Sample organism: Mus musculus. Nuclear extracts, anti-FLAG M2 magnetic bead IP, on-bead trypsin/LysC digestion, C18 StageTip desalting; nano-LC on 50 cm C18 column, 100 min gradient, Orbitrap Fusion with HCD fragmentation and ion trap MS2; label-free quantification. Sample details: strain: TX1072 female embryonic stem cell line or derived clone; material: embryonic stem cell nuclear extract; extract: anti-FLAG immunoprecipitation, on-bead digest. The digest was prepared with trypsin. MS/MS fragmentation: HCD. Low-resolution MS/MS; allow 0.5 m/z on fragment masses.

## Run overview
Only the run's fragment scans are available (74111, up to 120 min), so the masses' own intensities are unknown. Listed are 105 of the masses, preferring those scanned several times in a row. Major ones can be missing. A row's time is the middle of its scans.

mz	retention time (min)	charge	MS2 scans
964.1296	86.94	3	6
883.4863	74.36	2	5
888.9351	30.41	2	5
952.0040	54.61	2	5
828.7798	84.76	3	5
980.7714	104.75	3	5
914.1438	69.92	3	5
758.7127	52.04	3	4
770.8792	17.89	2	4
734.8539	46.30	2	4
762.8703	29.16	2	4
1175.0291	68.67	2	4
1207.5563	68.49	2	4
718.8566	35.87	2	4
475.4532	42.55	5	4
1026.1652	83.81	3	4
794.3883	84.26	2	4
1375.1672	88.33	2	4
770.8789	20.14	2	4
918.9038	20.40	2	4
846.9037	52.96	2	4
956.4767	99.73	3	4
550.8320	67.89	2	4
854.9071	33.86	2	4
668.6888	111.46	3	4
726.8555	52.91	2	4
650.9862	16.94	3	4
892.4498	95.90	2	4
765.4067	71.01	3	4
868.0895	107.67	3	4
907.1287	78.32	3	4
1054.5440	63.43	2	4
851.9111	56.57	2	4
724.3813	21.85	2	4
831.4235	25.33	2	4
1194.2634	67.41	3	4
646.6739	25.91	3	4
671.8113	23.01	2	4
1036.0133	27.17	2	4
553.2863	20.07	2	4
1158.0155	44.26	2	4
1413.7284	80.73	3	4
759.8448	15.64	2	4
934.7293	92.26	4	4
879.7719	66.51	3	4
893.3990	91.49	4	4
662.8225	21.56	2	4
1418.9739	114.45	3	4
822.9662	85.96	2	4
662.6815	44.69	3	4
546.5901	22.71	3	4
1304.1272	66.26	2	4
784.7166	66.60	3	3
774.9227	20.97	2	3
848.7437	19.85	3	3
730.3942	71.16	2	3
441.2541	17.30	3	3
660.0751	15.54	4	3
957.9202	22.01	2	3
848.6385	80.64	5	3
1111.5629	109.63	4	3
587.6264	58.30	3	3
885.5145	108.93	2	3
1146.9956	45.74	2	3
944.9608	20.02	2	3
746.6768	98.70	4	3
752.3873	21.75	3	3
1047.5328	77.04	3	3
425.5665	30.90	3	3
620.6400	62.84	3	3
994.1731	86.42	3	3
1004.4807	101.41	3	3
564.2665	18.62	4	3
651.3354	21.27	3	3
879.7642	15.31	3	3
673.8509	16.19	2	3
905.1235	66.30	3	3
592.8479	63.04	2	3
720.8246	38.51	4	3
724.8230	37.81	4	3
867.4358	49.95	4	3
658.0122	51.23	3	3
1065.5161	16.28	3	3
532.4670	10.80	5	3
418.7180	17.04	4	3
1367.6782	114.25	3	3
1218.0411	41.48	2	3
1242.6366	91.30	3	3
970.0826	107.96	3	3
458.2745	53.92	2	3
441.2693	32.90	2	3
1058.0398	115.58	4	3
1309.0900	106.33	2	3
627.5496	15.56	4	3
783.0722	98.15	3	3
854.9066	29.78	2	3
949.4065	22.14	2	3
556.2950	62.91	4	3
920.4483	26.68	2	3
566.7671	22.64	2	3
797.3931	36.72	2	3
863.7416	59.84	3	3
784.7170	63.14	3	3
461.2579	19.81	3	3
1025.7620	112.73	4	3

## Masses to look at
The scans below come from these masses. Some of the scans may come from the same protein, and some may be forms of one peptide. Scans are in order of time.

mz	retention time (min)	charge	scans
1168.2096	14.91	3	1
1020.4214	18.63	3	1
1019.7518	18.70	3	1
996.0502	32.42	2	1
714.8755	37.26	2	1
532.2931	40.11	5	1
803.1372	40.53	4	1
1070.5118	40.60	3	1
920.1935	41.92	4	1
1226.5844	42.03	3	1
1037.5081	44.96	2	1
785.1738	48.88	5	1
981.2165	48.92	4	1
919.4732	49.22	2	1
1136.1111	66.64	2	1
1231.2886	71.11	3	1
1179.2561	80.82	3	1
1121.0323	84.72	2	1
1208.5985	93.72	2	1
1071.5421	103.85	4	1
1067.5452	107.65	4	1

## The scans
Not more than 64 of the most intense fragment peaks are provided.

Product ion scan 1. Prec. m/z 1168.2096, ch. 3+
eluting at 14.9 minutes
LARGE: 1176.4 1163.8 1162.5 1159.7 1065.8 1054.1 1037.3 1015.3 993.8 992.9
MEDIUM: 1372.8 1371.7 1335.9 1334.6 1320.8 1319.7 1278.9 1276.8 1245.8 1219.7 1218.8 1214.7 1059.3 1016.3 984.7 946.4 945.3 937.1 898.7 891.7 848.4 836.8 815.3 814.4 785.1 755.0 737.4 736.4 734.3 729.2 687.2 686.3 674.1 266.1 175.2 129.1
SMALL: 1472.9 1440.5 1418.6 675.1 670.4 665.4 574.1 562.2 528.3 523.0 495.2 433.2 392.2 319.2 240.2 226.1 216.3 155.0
Assigned peaks:
y1	175.2
y3	319.2
y14++	755.0
b7-NH3	814.4
y16++	848.4
y17++	891.7
b8	945.3
y9	946.4
y20++	1037.3
y10	1059.3
b19++	1065.8
y24++	1278.9
y25++	1335.9
y13	1371.7
y13 M+1	1372.8
Leading candidate: LNDSQSWNEEPKPGHSSVHPQSLGPSQEEGSR isolated at M+2
Reliability: leaning
Lower-ranked matches: LN(+0.98)DSQSWNEEPKPGHSSVHPQSLGPSQEEGSR isolated at M+1 (doubtful)

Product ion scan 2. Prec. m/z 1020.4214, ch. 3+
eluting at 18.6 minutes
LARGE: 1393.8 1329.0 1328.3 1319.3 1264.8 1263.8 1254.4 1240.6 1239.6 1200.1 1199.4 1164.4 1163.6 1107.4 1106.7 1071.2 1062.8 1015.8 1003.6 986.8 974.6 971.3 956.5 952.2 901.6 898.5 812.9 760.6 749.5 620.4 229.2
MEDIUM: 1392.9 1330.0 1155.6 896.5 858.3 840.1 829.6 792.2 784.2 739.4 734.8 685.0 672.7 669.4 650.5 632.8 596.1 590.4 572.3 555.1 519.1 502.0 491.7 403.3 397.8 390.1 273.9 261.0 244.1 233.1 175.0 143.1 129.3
Assigned peaks:
b2	143.1
b3	273.9
b4	403.3
y12++	620.4
y13++	685.0
y14++	749.5
y9	898.5
y18++	971.3
y20++	1071.2
y21++	1106.7
y22++	1163.6
y23++	1199.4
y12	1239.6
y12 M+1	1240.6
y24++	1263.8
y25++	1328.3
y26++	1392.9
Leading candidate: AAMEEEANAEAAEDQEEPEDTACSSSSKK isolated at M+2
Reliability: fairly confident

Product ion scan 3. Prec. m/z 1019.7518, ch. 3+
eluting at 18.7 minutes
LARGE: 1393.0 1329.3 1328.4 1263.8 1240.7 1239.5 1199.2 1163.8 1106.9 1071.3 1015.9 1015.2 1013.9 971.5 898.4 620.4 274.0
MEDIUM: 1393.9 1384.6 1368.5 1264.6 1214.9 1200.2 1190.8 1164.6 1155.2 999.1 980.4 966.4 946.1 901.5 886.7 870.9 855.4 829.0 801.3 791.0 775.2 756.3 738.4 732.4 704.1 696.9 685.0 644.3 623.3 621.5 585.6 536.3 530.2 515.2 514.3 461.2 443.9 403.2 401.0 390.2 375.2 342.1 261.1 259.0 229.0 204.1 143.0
Assigned peaks:
b2	143.0
b3	274.0
a4	375.2
b4	403.2
b5-H2O	514.3
y5	536.3
y12++	620.4
y6	623.3
y13++	685.0
y21+++	738.4
y16++	870.9
y9	898.4
y20++	1071.3
y21++	1106.9
y22++	1163.8
y23++	1199.2
y12	1239.5
y12 M+1	1240.7
y24++	1263.8
y25++	1328.4
y13	1368.5
y26++	1393.0
Leading candidate: AAMEEEANAEAAEDQEEPEDTACSSSSKK
Reliability: confident

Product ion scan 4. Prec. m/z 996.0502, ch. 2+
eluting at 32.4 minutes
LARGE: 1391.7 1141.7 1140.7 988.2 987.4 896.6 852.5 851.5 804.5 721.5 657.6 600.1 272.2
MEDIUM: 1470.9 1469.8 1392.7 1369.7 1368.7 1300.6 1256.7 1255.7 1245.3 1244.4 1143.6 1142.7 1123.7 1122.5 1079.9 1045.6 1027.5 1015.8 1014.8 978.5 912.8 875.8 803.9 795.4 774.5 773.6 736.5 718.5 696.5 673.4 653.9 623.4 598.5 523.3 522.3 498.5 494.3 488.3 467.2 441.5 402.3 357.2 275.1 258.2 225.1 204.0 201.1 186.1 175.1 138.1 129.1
Assigned peaks:
y1-H2O	129.1
b2	201.1
y2-NH3	258.2
b3	272.2
y2	275.1
y3-NH3 or a4	357.2
y5	488.3
a5	494.3
b5	522.3
b6	623.4
y7	673.4
b7-H2O	718.5
b7	736.5
y15++	803.9
b8	851.5
b8 M+1	852.5
precursor-H2O++	987.4
y11	1140.7
y12	1255.7
y12 M+1	1256.7
y13	1368.7
y13 M+1	1369.7
y14	1469.8
y14 M+1	1470.9
Leading candidate: TVAIHTLDPEKLGQGGVQK
Reliability: confident

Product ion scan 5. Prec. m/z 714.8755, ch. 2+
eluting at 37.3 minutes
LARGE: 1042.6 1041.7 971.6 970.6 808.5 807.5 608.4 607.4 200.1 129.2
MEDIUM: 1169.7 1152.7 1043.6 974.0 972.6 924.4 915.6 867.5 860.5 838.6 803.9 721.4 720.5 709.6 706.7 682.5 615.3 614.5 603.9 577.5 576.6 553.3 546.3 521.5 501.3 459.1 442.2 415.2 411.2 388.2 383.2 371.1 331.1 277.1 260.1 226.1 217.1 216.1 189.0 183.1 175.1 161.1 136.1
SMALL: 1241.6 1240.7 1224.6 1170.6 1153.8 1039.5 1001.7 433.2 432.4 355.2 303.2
Assigned peaks:
imm Y	136.1
a2	161.1
y1	175.1
b2	189.0
b3	260.1
b4-NH3	371.1
b4	388.2
y3	411.2
b5-NH3	442.2
b5	459.1
y9++	521.5
y5	607.4
y5 M+1	608.4
y6	720.5
y6 M+1	721.4
y7	807.5
y7 M+1	808.5
y8	970.6
y8 M+1	971.6
y9	1041.7
y9 M+1	1042.6
y10-NH3	1152.7
y10-NH3 M+1	1153.8
y10	1169.7
y10 M+1	1170.6
y11	1240.7
Leading candidate: GMAQAYSLPVHVR
Reliability: confident

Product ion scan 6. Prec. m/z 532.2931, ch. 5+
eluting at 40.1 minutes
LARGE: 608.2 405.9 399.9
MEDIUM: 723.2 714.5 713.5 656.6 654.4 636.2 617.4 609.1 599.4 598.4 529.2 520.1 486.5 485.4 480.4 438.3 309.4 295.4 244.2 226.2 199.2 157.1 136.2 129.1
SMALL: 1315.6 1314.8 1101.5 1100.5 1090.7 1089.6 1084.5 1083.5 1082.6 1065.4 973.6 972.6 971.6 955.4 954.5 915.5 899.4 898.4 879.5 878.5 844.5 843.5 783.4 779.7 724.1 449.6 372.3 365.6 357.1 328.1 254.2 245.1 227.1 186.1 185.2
Assigned peaks:
y1-H2O	129.1
y2-H2O	226.2
y2	244.2
y3	372.3
b4-NH3 or y11-H2O+++	438.3
y4	485.4
y13+++	520.1
y5	598.4
y10++	608.2
b6-NH3	654.4
b13-H2O++	713.5
y12++	723.2
y13++	779.7
b7-NH3	783.4
y14++	843.5
b8-NH3	898.4
b8-NH3 M+1	899.4
b8	915.5
b9-H2O	954.5
b9-NH3	955.4
b10-NH3	1083.5
b10-NH3 M+1	1084.5
b10	1100.5
b10 M+1	1101.5
Leading candidate: QGLRESEDGQIDDPRILHLIKPK
Reliability: fairly confident

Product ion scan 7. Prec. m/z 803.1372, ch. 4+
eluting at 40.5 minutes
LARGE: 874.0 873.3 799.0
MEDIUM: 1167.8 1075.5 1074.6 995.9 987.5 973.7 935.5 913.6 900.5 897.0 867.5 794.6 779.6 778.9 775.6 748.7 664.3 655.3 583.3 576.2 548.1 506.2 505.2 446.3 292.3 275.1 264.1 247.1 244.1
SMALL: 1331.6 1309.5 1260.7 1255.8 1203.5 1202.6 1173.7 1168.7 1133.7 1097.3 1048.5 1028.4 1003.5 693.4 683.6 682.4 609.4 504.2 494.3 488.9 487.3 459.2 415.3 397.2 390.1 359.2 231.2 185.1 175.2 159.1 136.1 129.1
Assigned peaks:
imm Y	136.1
y1	175.2
a2	264.1
b2-NH3	275.1
y5++ or b2	292.3
y3	359.2
b3-NH3	390.1
y7++	415.3
y4	446.3
b4-H2O	504.2
b4-NH3	505.2
b4-NH3 M+1	506.2
y15+++	548.1
b5-NH3	576.2
y5	583.3
y6-H2O	664.3
y6	682.4
y22+++	778.9
precursor-H2O++++	799.0
y25+++	873.3
b17-H2O++	874.0
y26+++	897.0
y8	900.5
y17++	913.6
y27+++	935.5
y28+++	973.7
y9	987.5
y19-H2O++	1003.5
y10	1074.6
y10 M+1	1075.5
y22++	1167.8
y11	1202.6
y11 M+1	1203.5
y24++	1260.7
y25++	1309.5
y12	1331.6
Leading candidate: QYDDAPSVPRGPTPSPVNEQSSAFVHSSPR
Reliability: confident

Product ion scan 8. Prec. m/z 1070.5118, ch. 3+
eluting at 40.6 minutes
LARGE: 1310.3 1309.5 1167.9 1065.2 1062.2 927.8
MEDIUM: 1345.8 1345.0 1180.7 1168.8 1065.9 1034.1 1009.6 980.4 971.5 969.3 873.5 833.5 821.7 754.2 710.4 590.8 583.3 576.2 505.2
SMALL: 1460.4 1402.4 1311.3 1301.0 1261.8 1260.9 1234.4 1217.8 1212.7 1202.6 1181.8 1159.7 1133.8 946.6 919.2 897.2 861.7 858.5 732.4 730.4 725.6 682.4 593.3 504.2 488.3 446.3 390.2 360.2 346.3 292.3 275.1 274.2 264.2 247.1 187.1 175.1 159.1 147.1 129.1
The same neutral mass as scan 7, at another charge and at about the same time. Recurring here: that scan's y4, y5, y6, y11, y22++, y24++, y25++ and y25+++.
Assigned peaks:
y1	175.1
a2	264.2
b2-H2O	274.2
b2-NH3	275.1
b3-NH3	390.2
y4	446.3
b4-H2O	504.2
b4-NH3	505.2
b5-NH3	576.2
y5	583.3
b5	593.3
y6	682.4
y15++	821.7
b16++	833.5
b8-H2O	858.5
y25+++	873.5
b28+++	980.4
y22++	1167.9
y11	1202.6
y24++	1260.9
y25++	1309.5
y26++	1345.0
y27++	1402.4
Leading candidate: QYDDAPSVPRGPTPSPVNEQSSAFVHSSPR
Reliability: fairly confident

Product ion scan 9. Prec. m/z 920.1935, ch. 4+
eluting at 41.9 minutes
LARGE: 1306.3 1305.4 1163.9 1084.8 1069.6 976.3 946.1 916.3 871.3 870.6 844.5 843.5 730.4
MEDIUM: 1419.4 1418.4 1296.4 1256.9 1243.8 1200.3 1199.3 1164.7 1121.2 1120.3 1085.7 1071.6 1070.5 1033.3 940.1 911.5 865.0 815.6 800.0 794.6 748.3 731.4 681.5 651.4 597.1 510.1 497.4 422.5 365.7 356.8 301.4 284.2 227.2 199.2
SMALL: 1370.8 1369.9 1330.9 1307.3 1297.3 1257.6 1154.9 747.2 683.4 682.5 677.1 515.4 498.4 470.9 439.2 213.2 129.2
Assigned peaks:
y2-NH3	227.2
y3-NH3	284.2
y3	301.4
b6++	365.7
b7++	422.5
b8++	470.9
y5	497.4
y10++	510.1
b4	515.4
y12++	597.1
y19+++	651.4
b12++	677.1
y7	681.5
b6	730.4
b6 M+1	731.4
b21+++	748.3
y8	794.6
y24+++	800.0
a7	815.6
b7	843.5
b7 M+1	844.5
y26+++	870.6
y28+++	946.1
y19++	976.3
y20++	1033.3
b9	1069.6
b9 M+1	1070.5
y21++	1084.8
y22++	1120.3
y23++	1163.9
y24++	1199.3
b23++	1243.8
y25++	1256.9
y26-H2O++	1296.4
y26++	1305.4
b25++	1330.9
y27++	1369.9
y28++	1418.4
Leading candidate: RTEQSQLPEPDASACNPSSSREDSSHSLALPVGPK
Reliability: confident

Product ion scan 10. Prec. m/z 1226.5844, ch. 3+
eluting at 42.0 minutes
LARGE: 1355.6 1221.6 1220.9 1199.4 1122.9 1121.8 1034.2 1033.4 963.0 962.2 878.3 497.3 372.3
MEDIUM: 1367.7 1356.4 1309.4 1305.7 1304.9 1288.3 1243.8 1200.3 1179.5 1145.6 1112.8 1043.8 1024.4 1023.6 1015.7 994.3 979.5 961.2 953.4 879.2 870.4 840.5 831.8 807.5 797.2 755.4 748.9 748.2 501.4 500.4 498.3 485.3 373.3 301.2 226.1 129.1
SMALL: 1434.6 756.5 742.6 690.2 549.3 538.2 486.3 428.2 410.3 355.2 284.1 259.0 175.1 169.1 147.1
Same neutral mass as scan 9, at another charge and at about the same time. Recurring here: scan 9's b21+++, b23++, y3, y5, y20++, y24++, y26++ and y26+++.
Assigned peaks:
a1 or y1-H2O	129.1
y1	147.1
y2-H2O	226.1
y3-NH3	284.1
y3	301.2
y5	497.3
y5 M+1	498.3
b21+++	748.2
y15++	797.2
b15++	807.5
y16++	840.5
y26+++	870.4
b27+++	962.2
b29+++	1023.6
y20++	1033.4
b20++	1043.8
b21-H2O++	1112.8
b21++	1121.8
b33+++	1145.6
y24++	1199.4
precursor-H2O+++	1220.9
b23++	1243.8
y26++	1304.9
Leading candidate: RTEQSQLPEPDASACNPSSSREDSSHSLALPVGPK
Reliability: fairly confident

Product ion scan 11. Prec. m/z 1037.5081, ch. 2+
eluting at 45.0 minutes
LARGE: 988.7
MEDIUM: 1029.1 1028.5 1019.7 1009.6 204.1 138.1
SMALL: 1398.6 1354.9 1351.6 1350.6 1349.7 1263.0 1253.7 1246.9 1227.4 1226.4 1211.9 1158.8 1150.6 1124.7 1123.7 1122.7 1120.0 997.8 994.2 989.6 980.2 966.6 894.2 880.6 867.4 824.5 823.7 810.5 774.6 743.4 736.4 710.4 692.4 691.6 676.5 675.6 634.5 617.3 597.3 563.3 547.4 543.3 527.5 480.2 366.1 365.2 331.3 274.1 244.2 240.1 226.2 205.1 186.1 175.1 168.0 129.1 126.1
Assigned peaks:
y1	175.1
y2	331.3
y4	543.3
b6	597.3
y5	710.4
a9	810.5
y7	880.6
precursor-H3PO4++	988.7
precursor-H2O++	1028.5
y9	1123.7
Leading candidate: TAQQPAGLALENVAS(+79.97)PDRR
Reliability: leaning

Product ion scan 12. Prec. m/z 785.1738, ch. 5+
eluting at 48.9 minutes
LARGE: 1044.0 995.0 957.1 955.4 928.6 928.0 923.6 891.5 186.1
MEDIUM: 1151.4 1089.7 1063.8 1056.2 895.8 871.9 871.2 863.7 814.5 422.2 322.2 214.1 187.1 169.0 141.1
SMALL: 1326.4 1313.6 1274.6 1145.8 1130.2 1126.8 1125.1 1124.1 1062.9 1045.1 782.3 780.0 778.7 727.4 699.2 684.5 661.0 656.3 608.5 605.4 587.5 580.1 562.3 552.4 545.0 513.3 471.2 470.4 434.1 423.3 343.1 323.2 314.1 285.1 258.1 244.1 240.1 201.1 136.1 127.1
Assigned peaks:
a2	186.1
b2	214.1
y2	322.2
b3	343.1
y4-NH3	562.3
b6	656.3
b13++	684.5
y13++	863.7
y22+++	871.2
y25+++	957.1
y26+++	995.0
y17++	1056.2
b21-H2O++	1089.7
y10-NH3	1274.6
Leading candidate: NVEQGQHFLAADGDATRPNSSWTFTQRPTEQEFR isolated at M+1
Reliability: fairly confident

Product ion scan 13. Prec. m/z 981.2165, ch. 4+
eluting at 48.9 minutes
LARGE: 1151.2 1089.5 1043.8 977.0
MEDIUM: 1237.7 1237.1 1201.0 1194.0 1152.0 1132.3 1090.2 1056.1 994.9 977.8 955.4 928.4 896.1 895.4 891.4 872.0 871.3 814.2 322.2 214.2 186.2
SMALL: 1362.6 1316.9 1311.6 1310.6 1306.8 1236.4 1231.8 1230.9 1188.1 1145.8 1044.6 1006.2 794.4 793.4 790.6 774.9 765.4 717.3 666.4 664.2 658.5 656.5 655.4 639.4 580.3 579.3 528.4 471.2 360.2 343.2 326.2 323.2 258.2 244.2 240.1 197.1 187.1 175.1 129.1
Assigned peaks:
y1	175.1
a2	186.2
b2	214.2
y2	322.2
b3	343.2
b4	471.2
y4	579.3
a7	765.4
b7	793.4
b7 M+1	794.4
y20+++	814.2
y22+++	871.3
y26+++	994.9
y27+++	1043.8
y17++	1056.1
y28+++ or b21-H2O++	1089.5
y29+++	1132.3
y30+++	1151.2
y31+++	1194.0
y32+++	1237.1
b12	1310.6
b12 M+1	1311.6
Leading candidate: NVEQGQHFLAADGDATRPNSSWTFTQRPTEQEFR isolated at M+1
Reliability: fairly confident

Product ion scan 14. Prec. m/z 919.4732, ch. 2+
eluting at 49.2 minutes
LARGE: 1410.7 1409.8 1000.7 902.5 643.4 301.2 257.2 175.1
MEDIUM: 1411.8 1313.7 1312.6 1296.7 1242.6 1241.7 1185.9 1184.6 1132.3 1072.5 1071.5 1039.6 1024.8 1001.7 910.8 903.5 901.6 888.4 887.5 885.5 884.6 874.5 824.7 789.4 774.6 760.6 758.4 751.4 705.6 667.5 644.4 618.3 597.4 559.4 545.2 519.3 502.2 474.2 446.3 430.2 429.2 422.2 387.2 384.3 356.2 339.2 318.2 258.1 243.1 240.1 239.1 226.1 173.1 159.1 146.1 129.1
Assigned peaks:
b2	173.1
y1	175.1
b3	301.2
y3	387.2
b4	429.2
b4 M+1	430.2
y4	474.2
y5	545.2
b6	597.4
y6	644.4
y14++	705.6
y7	758.4
y15-H2O++	760.6
y8	887.5
precursor-H2O++	910.8
y9	1000.7
y9 M+1	1001.7
y10	1071.5
y11	1184.6
y12	1241.7
y12 M+1	1242.6
y13	1312.6
y14	1409.8
y14 M+1	1410.7
Leading candidate: TAQQPAGLALENVASPDR
Reliability: confident

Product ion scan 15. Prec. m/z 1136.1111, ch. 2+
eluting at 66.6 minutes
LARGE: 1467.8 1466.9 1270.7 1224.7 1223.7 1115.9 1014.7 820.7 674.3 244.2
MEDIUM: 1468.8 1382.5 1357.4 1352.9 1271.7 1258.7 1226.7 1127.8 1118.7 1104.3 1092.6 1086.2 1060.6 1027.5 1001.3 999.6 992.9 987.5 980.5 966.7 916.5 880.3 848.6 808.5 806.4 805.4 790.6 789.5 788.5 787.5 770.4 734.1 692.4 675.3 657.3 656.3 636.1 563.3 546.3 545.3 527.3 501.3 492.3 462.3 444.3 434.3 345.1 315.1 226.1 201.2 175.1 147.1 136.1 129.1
Assigned peaks:
y1-H2O	129.1
y1	147.1
b2	201.2
y2-H2O	226.1
y2	244.2
b3	315.1
a4	434.3
b4-H2O	444.3
b4	462.3
y5	501.3
b5-H2O	545.3
b5	563.3
y12++	636.1
b6-H2O	674.3
b6	692.4
y14++	734.1
b7-H2O	787.5
b7-NH3	788.5
b7-NH3 M+1	789.5
y15++ or y8-H2O	790.6
b7	805.4
b7 M+1	806.4
y8	808.5
b19++	1014.7
y10	1060.6
y20++	1092.6
y12	1270.7
y12 M+1	1271.7
y14	1466.9
y14 M+1	1467.8
Leading candidate: SLNFTEIPVPLHDGHITGVPK
Reliability: confident

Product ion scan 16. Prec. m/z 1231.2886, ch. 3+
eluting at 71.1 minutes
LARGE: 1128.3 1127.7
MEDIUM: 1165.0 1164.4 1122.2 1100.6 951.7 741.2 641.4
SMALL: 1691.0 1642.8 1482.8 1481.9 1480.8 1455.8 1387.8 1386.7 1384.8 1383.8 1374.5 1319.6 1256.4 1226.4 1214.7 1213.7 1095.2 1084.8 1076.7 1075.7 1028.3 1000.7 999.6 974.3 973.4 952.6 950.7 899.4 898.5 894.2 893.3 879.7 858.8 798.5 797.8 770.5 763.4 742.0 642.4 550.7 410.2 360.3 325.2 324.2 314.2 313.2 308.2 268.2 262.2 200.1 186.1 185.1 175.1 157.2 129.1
Assigned peaks:
y1	175.1
b2	185.1
b3	313.2
y3	360.3
b4	410.2
y6	641.4
y6 M+1	642.4
y14++	741.2
y7	770.5
y16++	879.7
y8	898.5
y8 M+1	899.4
y18++	973.4
y9	999.6
y9 M+1	1000.7
b9	1075.7
y10	1100.6
y30+++	1127.7
y31-NH3+++ or y31-H2O+++	1164.4
y11	1213.7
y11 M+1	1214.7
y13	1383.8
y13 M+1	1384.8
y14	1480.8
y14 M+1	1481.9
Leading candidate: LAQPPEFYEEAKLDDTSYNPGLLTTQEPAIGKR
Reliability: confident

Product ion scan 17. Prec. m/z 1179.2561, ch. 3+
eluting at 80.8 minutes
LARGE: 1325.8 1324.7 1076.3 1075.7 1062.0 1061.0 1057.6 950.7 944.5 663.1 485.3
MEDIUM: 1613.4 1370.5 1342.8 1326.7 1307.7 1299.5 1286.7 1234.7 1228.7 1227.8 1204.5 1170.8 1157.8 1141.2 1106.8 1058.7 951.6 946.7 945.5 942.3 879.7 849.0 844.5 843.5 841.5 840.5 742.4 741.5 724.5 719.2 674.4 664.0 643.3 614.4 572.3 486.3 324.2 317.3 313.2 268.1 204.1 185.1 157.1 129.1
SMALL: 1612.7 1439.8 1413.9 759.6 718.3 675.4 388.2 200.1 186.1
Relative to scan 16, the neutral mass is about 156.10 Da lighter. Recurring here: that scan's b2 and b3. Moved by the same mass: that scan's y3 to 204.1 (y2 here), y6 to 485.3 (y5 here), y7 to 614.4 (y6 here), y8 to 742.4 (y7 here), y9 to 843.5 (y8 here).
Assigned peaks:
y1-H2O	129.1
a2	157.1
b2	185.1
y2	204.1
b3	313.2
y3	317.3
y4	388.2
y5	485.3
y5 M+1	486.3
y6	614.4
y13++	663.1
y7-H2O	724.5
y7	742.4
y8	843.5
y8 M+1	844.5
y9	944.5
y10	1057.6
y10 M+1	1058.7
b9 or y29+++	1075.7
b19++	1106.8
y22-H2O++	1157.8
y11	1170.8
b10	1204.5
y12	1227.8
y12 M+1	1228.7
y24-H2O++	1286.7
y13-NH3	1307.7
y13	1324.7
y13 M+1	1325.8
y29++	1612.7
Leading candidate: LAQPPEFYEEAKLDDTSYNPGLLTTQEPAIGK
Reliability: confident

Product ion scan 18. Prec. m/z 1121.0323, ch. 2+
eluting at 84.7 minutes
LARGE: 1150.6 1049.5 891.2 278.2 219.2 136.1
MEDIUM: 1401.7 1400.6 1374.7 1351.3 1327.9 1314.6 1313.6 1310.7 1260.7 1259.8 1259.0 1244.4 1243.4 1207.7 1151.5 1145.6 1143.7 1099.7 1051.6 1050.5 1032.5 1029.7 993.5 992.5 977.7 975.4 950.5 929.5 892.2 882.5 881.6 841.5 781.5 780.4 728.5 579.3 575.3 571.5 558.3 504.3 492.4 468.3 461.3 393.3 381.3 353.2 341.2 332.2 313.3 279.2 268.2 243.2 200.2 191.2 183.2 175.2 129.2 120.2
Assigned peaks:
imm F	120.2
imm Y	136.1
y1	175.2
a2	191.2
b2	219.2
y2	278.2
b3	332.2
y3	393.3
b4	461.3
y4	492.4
b5	558.3
y5	579.3
b7	728.5
y7	780.4
b8	841.5
y17++	891.2
y9-NH3	975.4
y9	992.5
y9 M+1	993.5
y10	1049.5
y10 M+1	1050.5
y11	1150.6
y11 M+1	1151.5
y12	1313.6
y12 M+1	1314.6
y13	1400.6
y13 M+1	1401.7
Leading candidate: AFLEPLGLSYTGPDNSSVDCR
Reliability: confident

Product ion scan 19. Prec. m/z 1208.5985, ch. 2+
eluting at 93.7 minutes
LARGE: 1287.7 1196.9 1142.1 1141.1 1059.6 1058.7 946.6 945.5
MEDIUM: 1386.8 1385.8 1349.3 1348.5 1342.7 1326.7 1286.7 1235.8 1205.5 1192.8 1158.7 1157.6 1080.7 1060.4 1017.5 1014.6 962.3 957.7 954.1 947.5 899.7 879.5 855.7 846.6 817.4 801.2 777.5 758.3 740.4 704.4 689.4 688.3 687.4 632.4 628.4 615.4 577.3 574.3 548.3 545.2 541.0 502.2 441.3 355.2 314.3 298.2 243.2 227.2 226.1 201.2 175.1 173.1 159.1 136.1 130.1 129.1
Assigned peaks:
y1	175.1
b2	243.2
b4-H2O	441.3
y4	545.2
b5	574.3
y5-NH3	615.4
y5	632.4
b6	687.4
y8	945.5
y9	1058.7
y9 M+1	1059.6
y10	1157.6
y11	1286.7
y12	1385.8
Leading candidate: LECLDLENTVEVLPSESLQER
Reliability: confident

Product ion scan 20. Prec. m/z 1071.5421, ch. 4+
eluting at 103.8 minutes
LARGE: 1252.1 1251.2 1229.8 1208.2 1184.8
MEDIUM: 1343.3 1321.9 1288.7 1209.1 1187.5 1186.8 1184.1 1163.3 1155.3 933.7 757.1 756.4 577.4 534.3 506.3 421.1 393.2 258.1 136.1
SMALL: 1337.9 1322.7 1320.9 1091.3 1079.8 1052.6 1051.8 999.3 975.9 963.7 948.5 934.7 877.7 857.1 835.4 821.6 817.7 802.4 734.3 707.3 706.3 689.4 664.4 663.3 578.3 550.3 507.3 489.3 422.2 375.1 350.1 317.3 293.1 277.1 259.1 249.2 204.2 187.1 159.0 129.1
Assigned peaks:
b2	129.1
imm Y	136.1
y2-NH3	187.1
y2	204.2
b3	258.1
y3	317.3
a4	393.2
b4	421.1
b4 M+1	422.2
a5	506.3
b5	534.3
y5	577.4
y5 M+1	578.3
b6	663.3
y6-NH3	689.4
b7	734.3
y7	835.4
y8	948.5
y17++	963.7
y20++	1091.3
y30+++	1155.3
y31+++	1184.1
b22++	1208.2
y34+++	1288.7
Leading candidate: AGEYIEASYM(+15.99)NLQRPYTVAIAGYALALM(+15.99)NKLEEPYLGK
Reliability: confident

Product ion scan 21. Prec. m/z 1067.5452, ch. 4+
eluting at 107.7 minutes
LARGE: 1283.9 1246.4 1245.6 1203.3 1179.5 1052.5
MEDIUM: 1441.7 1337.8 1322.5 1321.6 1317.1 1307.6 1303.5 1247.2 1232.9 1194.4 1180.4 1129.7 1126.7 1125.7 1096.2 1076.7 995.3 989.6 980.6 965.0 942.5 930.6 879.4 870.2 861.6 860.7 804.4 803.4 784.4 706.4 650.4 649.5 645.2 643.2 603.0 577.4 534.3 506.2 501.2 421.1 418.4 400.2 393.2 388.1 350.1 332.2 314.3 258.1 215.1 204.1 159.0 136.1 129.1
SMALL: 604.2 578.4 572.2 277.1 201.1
Compared with scan 20, this peptide measures about 15.99 Da lighter. The peaks in common include scan 20's b2, b3, b4, b5, y2 and y5.
Assigned peaks:
b2	129.1
imm Y	136.1
y2	204.1
b3	258.1
a4	393.2
y7++	418.4
b4	421.1
a5	506.2
b5	534.3
y5	577.4
b6-H2O	645.2
y6	706.4
b8-H2O	803.4
y8-H2O	930.6
b18++	1052.5
y9	1076.7
b21++	1179.5
b11 or y33+++	1245.6
y11	1321.6
Leading candidate: AGEYIEASYM(+15.99)NLQRPYTVAIAGYALALMNKLEEPYLGK
Reliability: tentative
Lower-ranked matches: AGEYIEASYMNLQRPYTVAIAGYALALM(+15.99)NKLEEPYLGK (doubtful)

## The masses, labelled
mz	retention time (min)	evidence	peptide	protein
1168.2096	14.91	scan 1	LNDSQSWNEEPKPGHSSVHPQSLGPSQEEGSR isolated at M+2 (uncertain)	Jcad
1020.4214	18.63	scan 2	AAMEEEANAEAAEDQEEPEDTACSSSSKK isolated at M+2	Abt1
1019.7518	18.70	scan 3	AAMEEEANAEAAEDQEEPEDTACSSSSKK	Abt1
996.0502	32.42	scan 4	TVAIHTLDPEKLGQGGVQK	C3
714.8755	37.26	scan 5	GMAQAYSLPVHVR	Jcad
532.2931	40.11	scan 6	QGLRESEDGQIDDPRILHLIKPK	Jcad
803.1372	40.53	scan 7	QYDDAPSVPRGPTPSPVNEQSSAFVHSSPR	Jcad
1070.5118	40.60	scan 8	QYDDAPSVPRGPTPSPVNEQSSAFVHSSPR	Jcad
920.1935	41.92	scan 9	RTEQSQLPEPDASACNPSSSREDSSHSLALPVGPK	Jcad
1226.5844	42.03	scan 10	RTEQSQLPEPDASACNPSSSREDSSHSLALPVGPK	Jcad
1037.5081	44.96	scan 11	TAQQPAGLALENVAS(+79.97)PDRR (uncertain)	Jcad, if the peptide is right
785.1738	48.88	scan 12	NVEQGQHFLAADGDATRPNSSWTFTQRPTEQEFR isolated at M+1	Abt1
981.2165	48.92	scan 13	NVEQGQHFLAADGDATRPNSSWTFTQRPTEQEFR isolated at M+1	Abt1
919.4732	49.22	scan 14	TAQQPAGLALENVASPDR	Jcad
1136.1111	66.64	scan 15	SLNFTEIPVPLHDGHITGVPK	Jcad
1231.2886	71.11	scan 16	LAQPPEFYEEAKLDDTSYNPGLLTTQEPAIGKR	Jcad
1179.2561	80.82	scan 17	LAQPPEFYEEAKLDDTSYNPGLLTTQEPAIGK	Jcad
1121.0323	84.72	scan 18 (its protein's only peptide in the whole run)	AFLEPLGLSYTGPDNSSVDCR	Leng8 (rests on one peptide)
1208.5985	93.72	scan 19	LECLDLENTVEVLPSESLQER	Jcad
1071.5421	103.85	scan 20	AGEYIEASYM(+15.99)NLQRPYTVAIAGYALALM(+15.99)NKLEEPYLGK	C3
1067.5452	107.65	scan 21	AGEYIEASYM(+15.99)NLQRPYTVAIAGYALALMNKLEEPYLGK (site uncertain)	C3

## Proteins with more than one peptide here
- Scans 1, 5, 6, 7, 8, 9, 10, 14, 15, 16, 17 and 19: 10 peptides of Junctional cadherin 5-associated protein (Jcad, Q5DTX6). These scans cover residues 137-149, 235-255, 439-501, 650-672, 874-891, 893-924, 1047-1067 and 1087-1121 of its 1320 residues. Scan 11 may belong here too.
- Scans 2, 3, 12 and 13: 2 peptides of Activator of basal transcription 1 (Abt1, Q9QYL7). These scans cover residues 13-41 and 191-224 of its 269 residues.
- Scans 4, 20 and 21: 2 peptides of Complement C3 (C3, P01027). These scans cover residues 941-959 and 1172-1209 of its 1663 residues.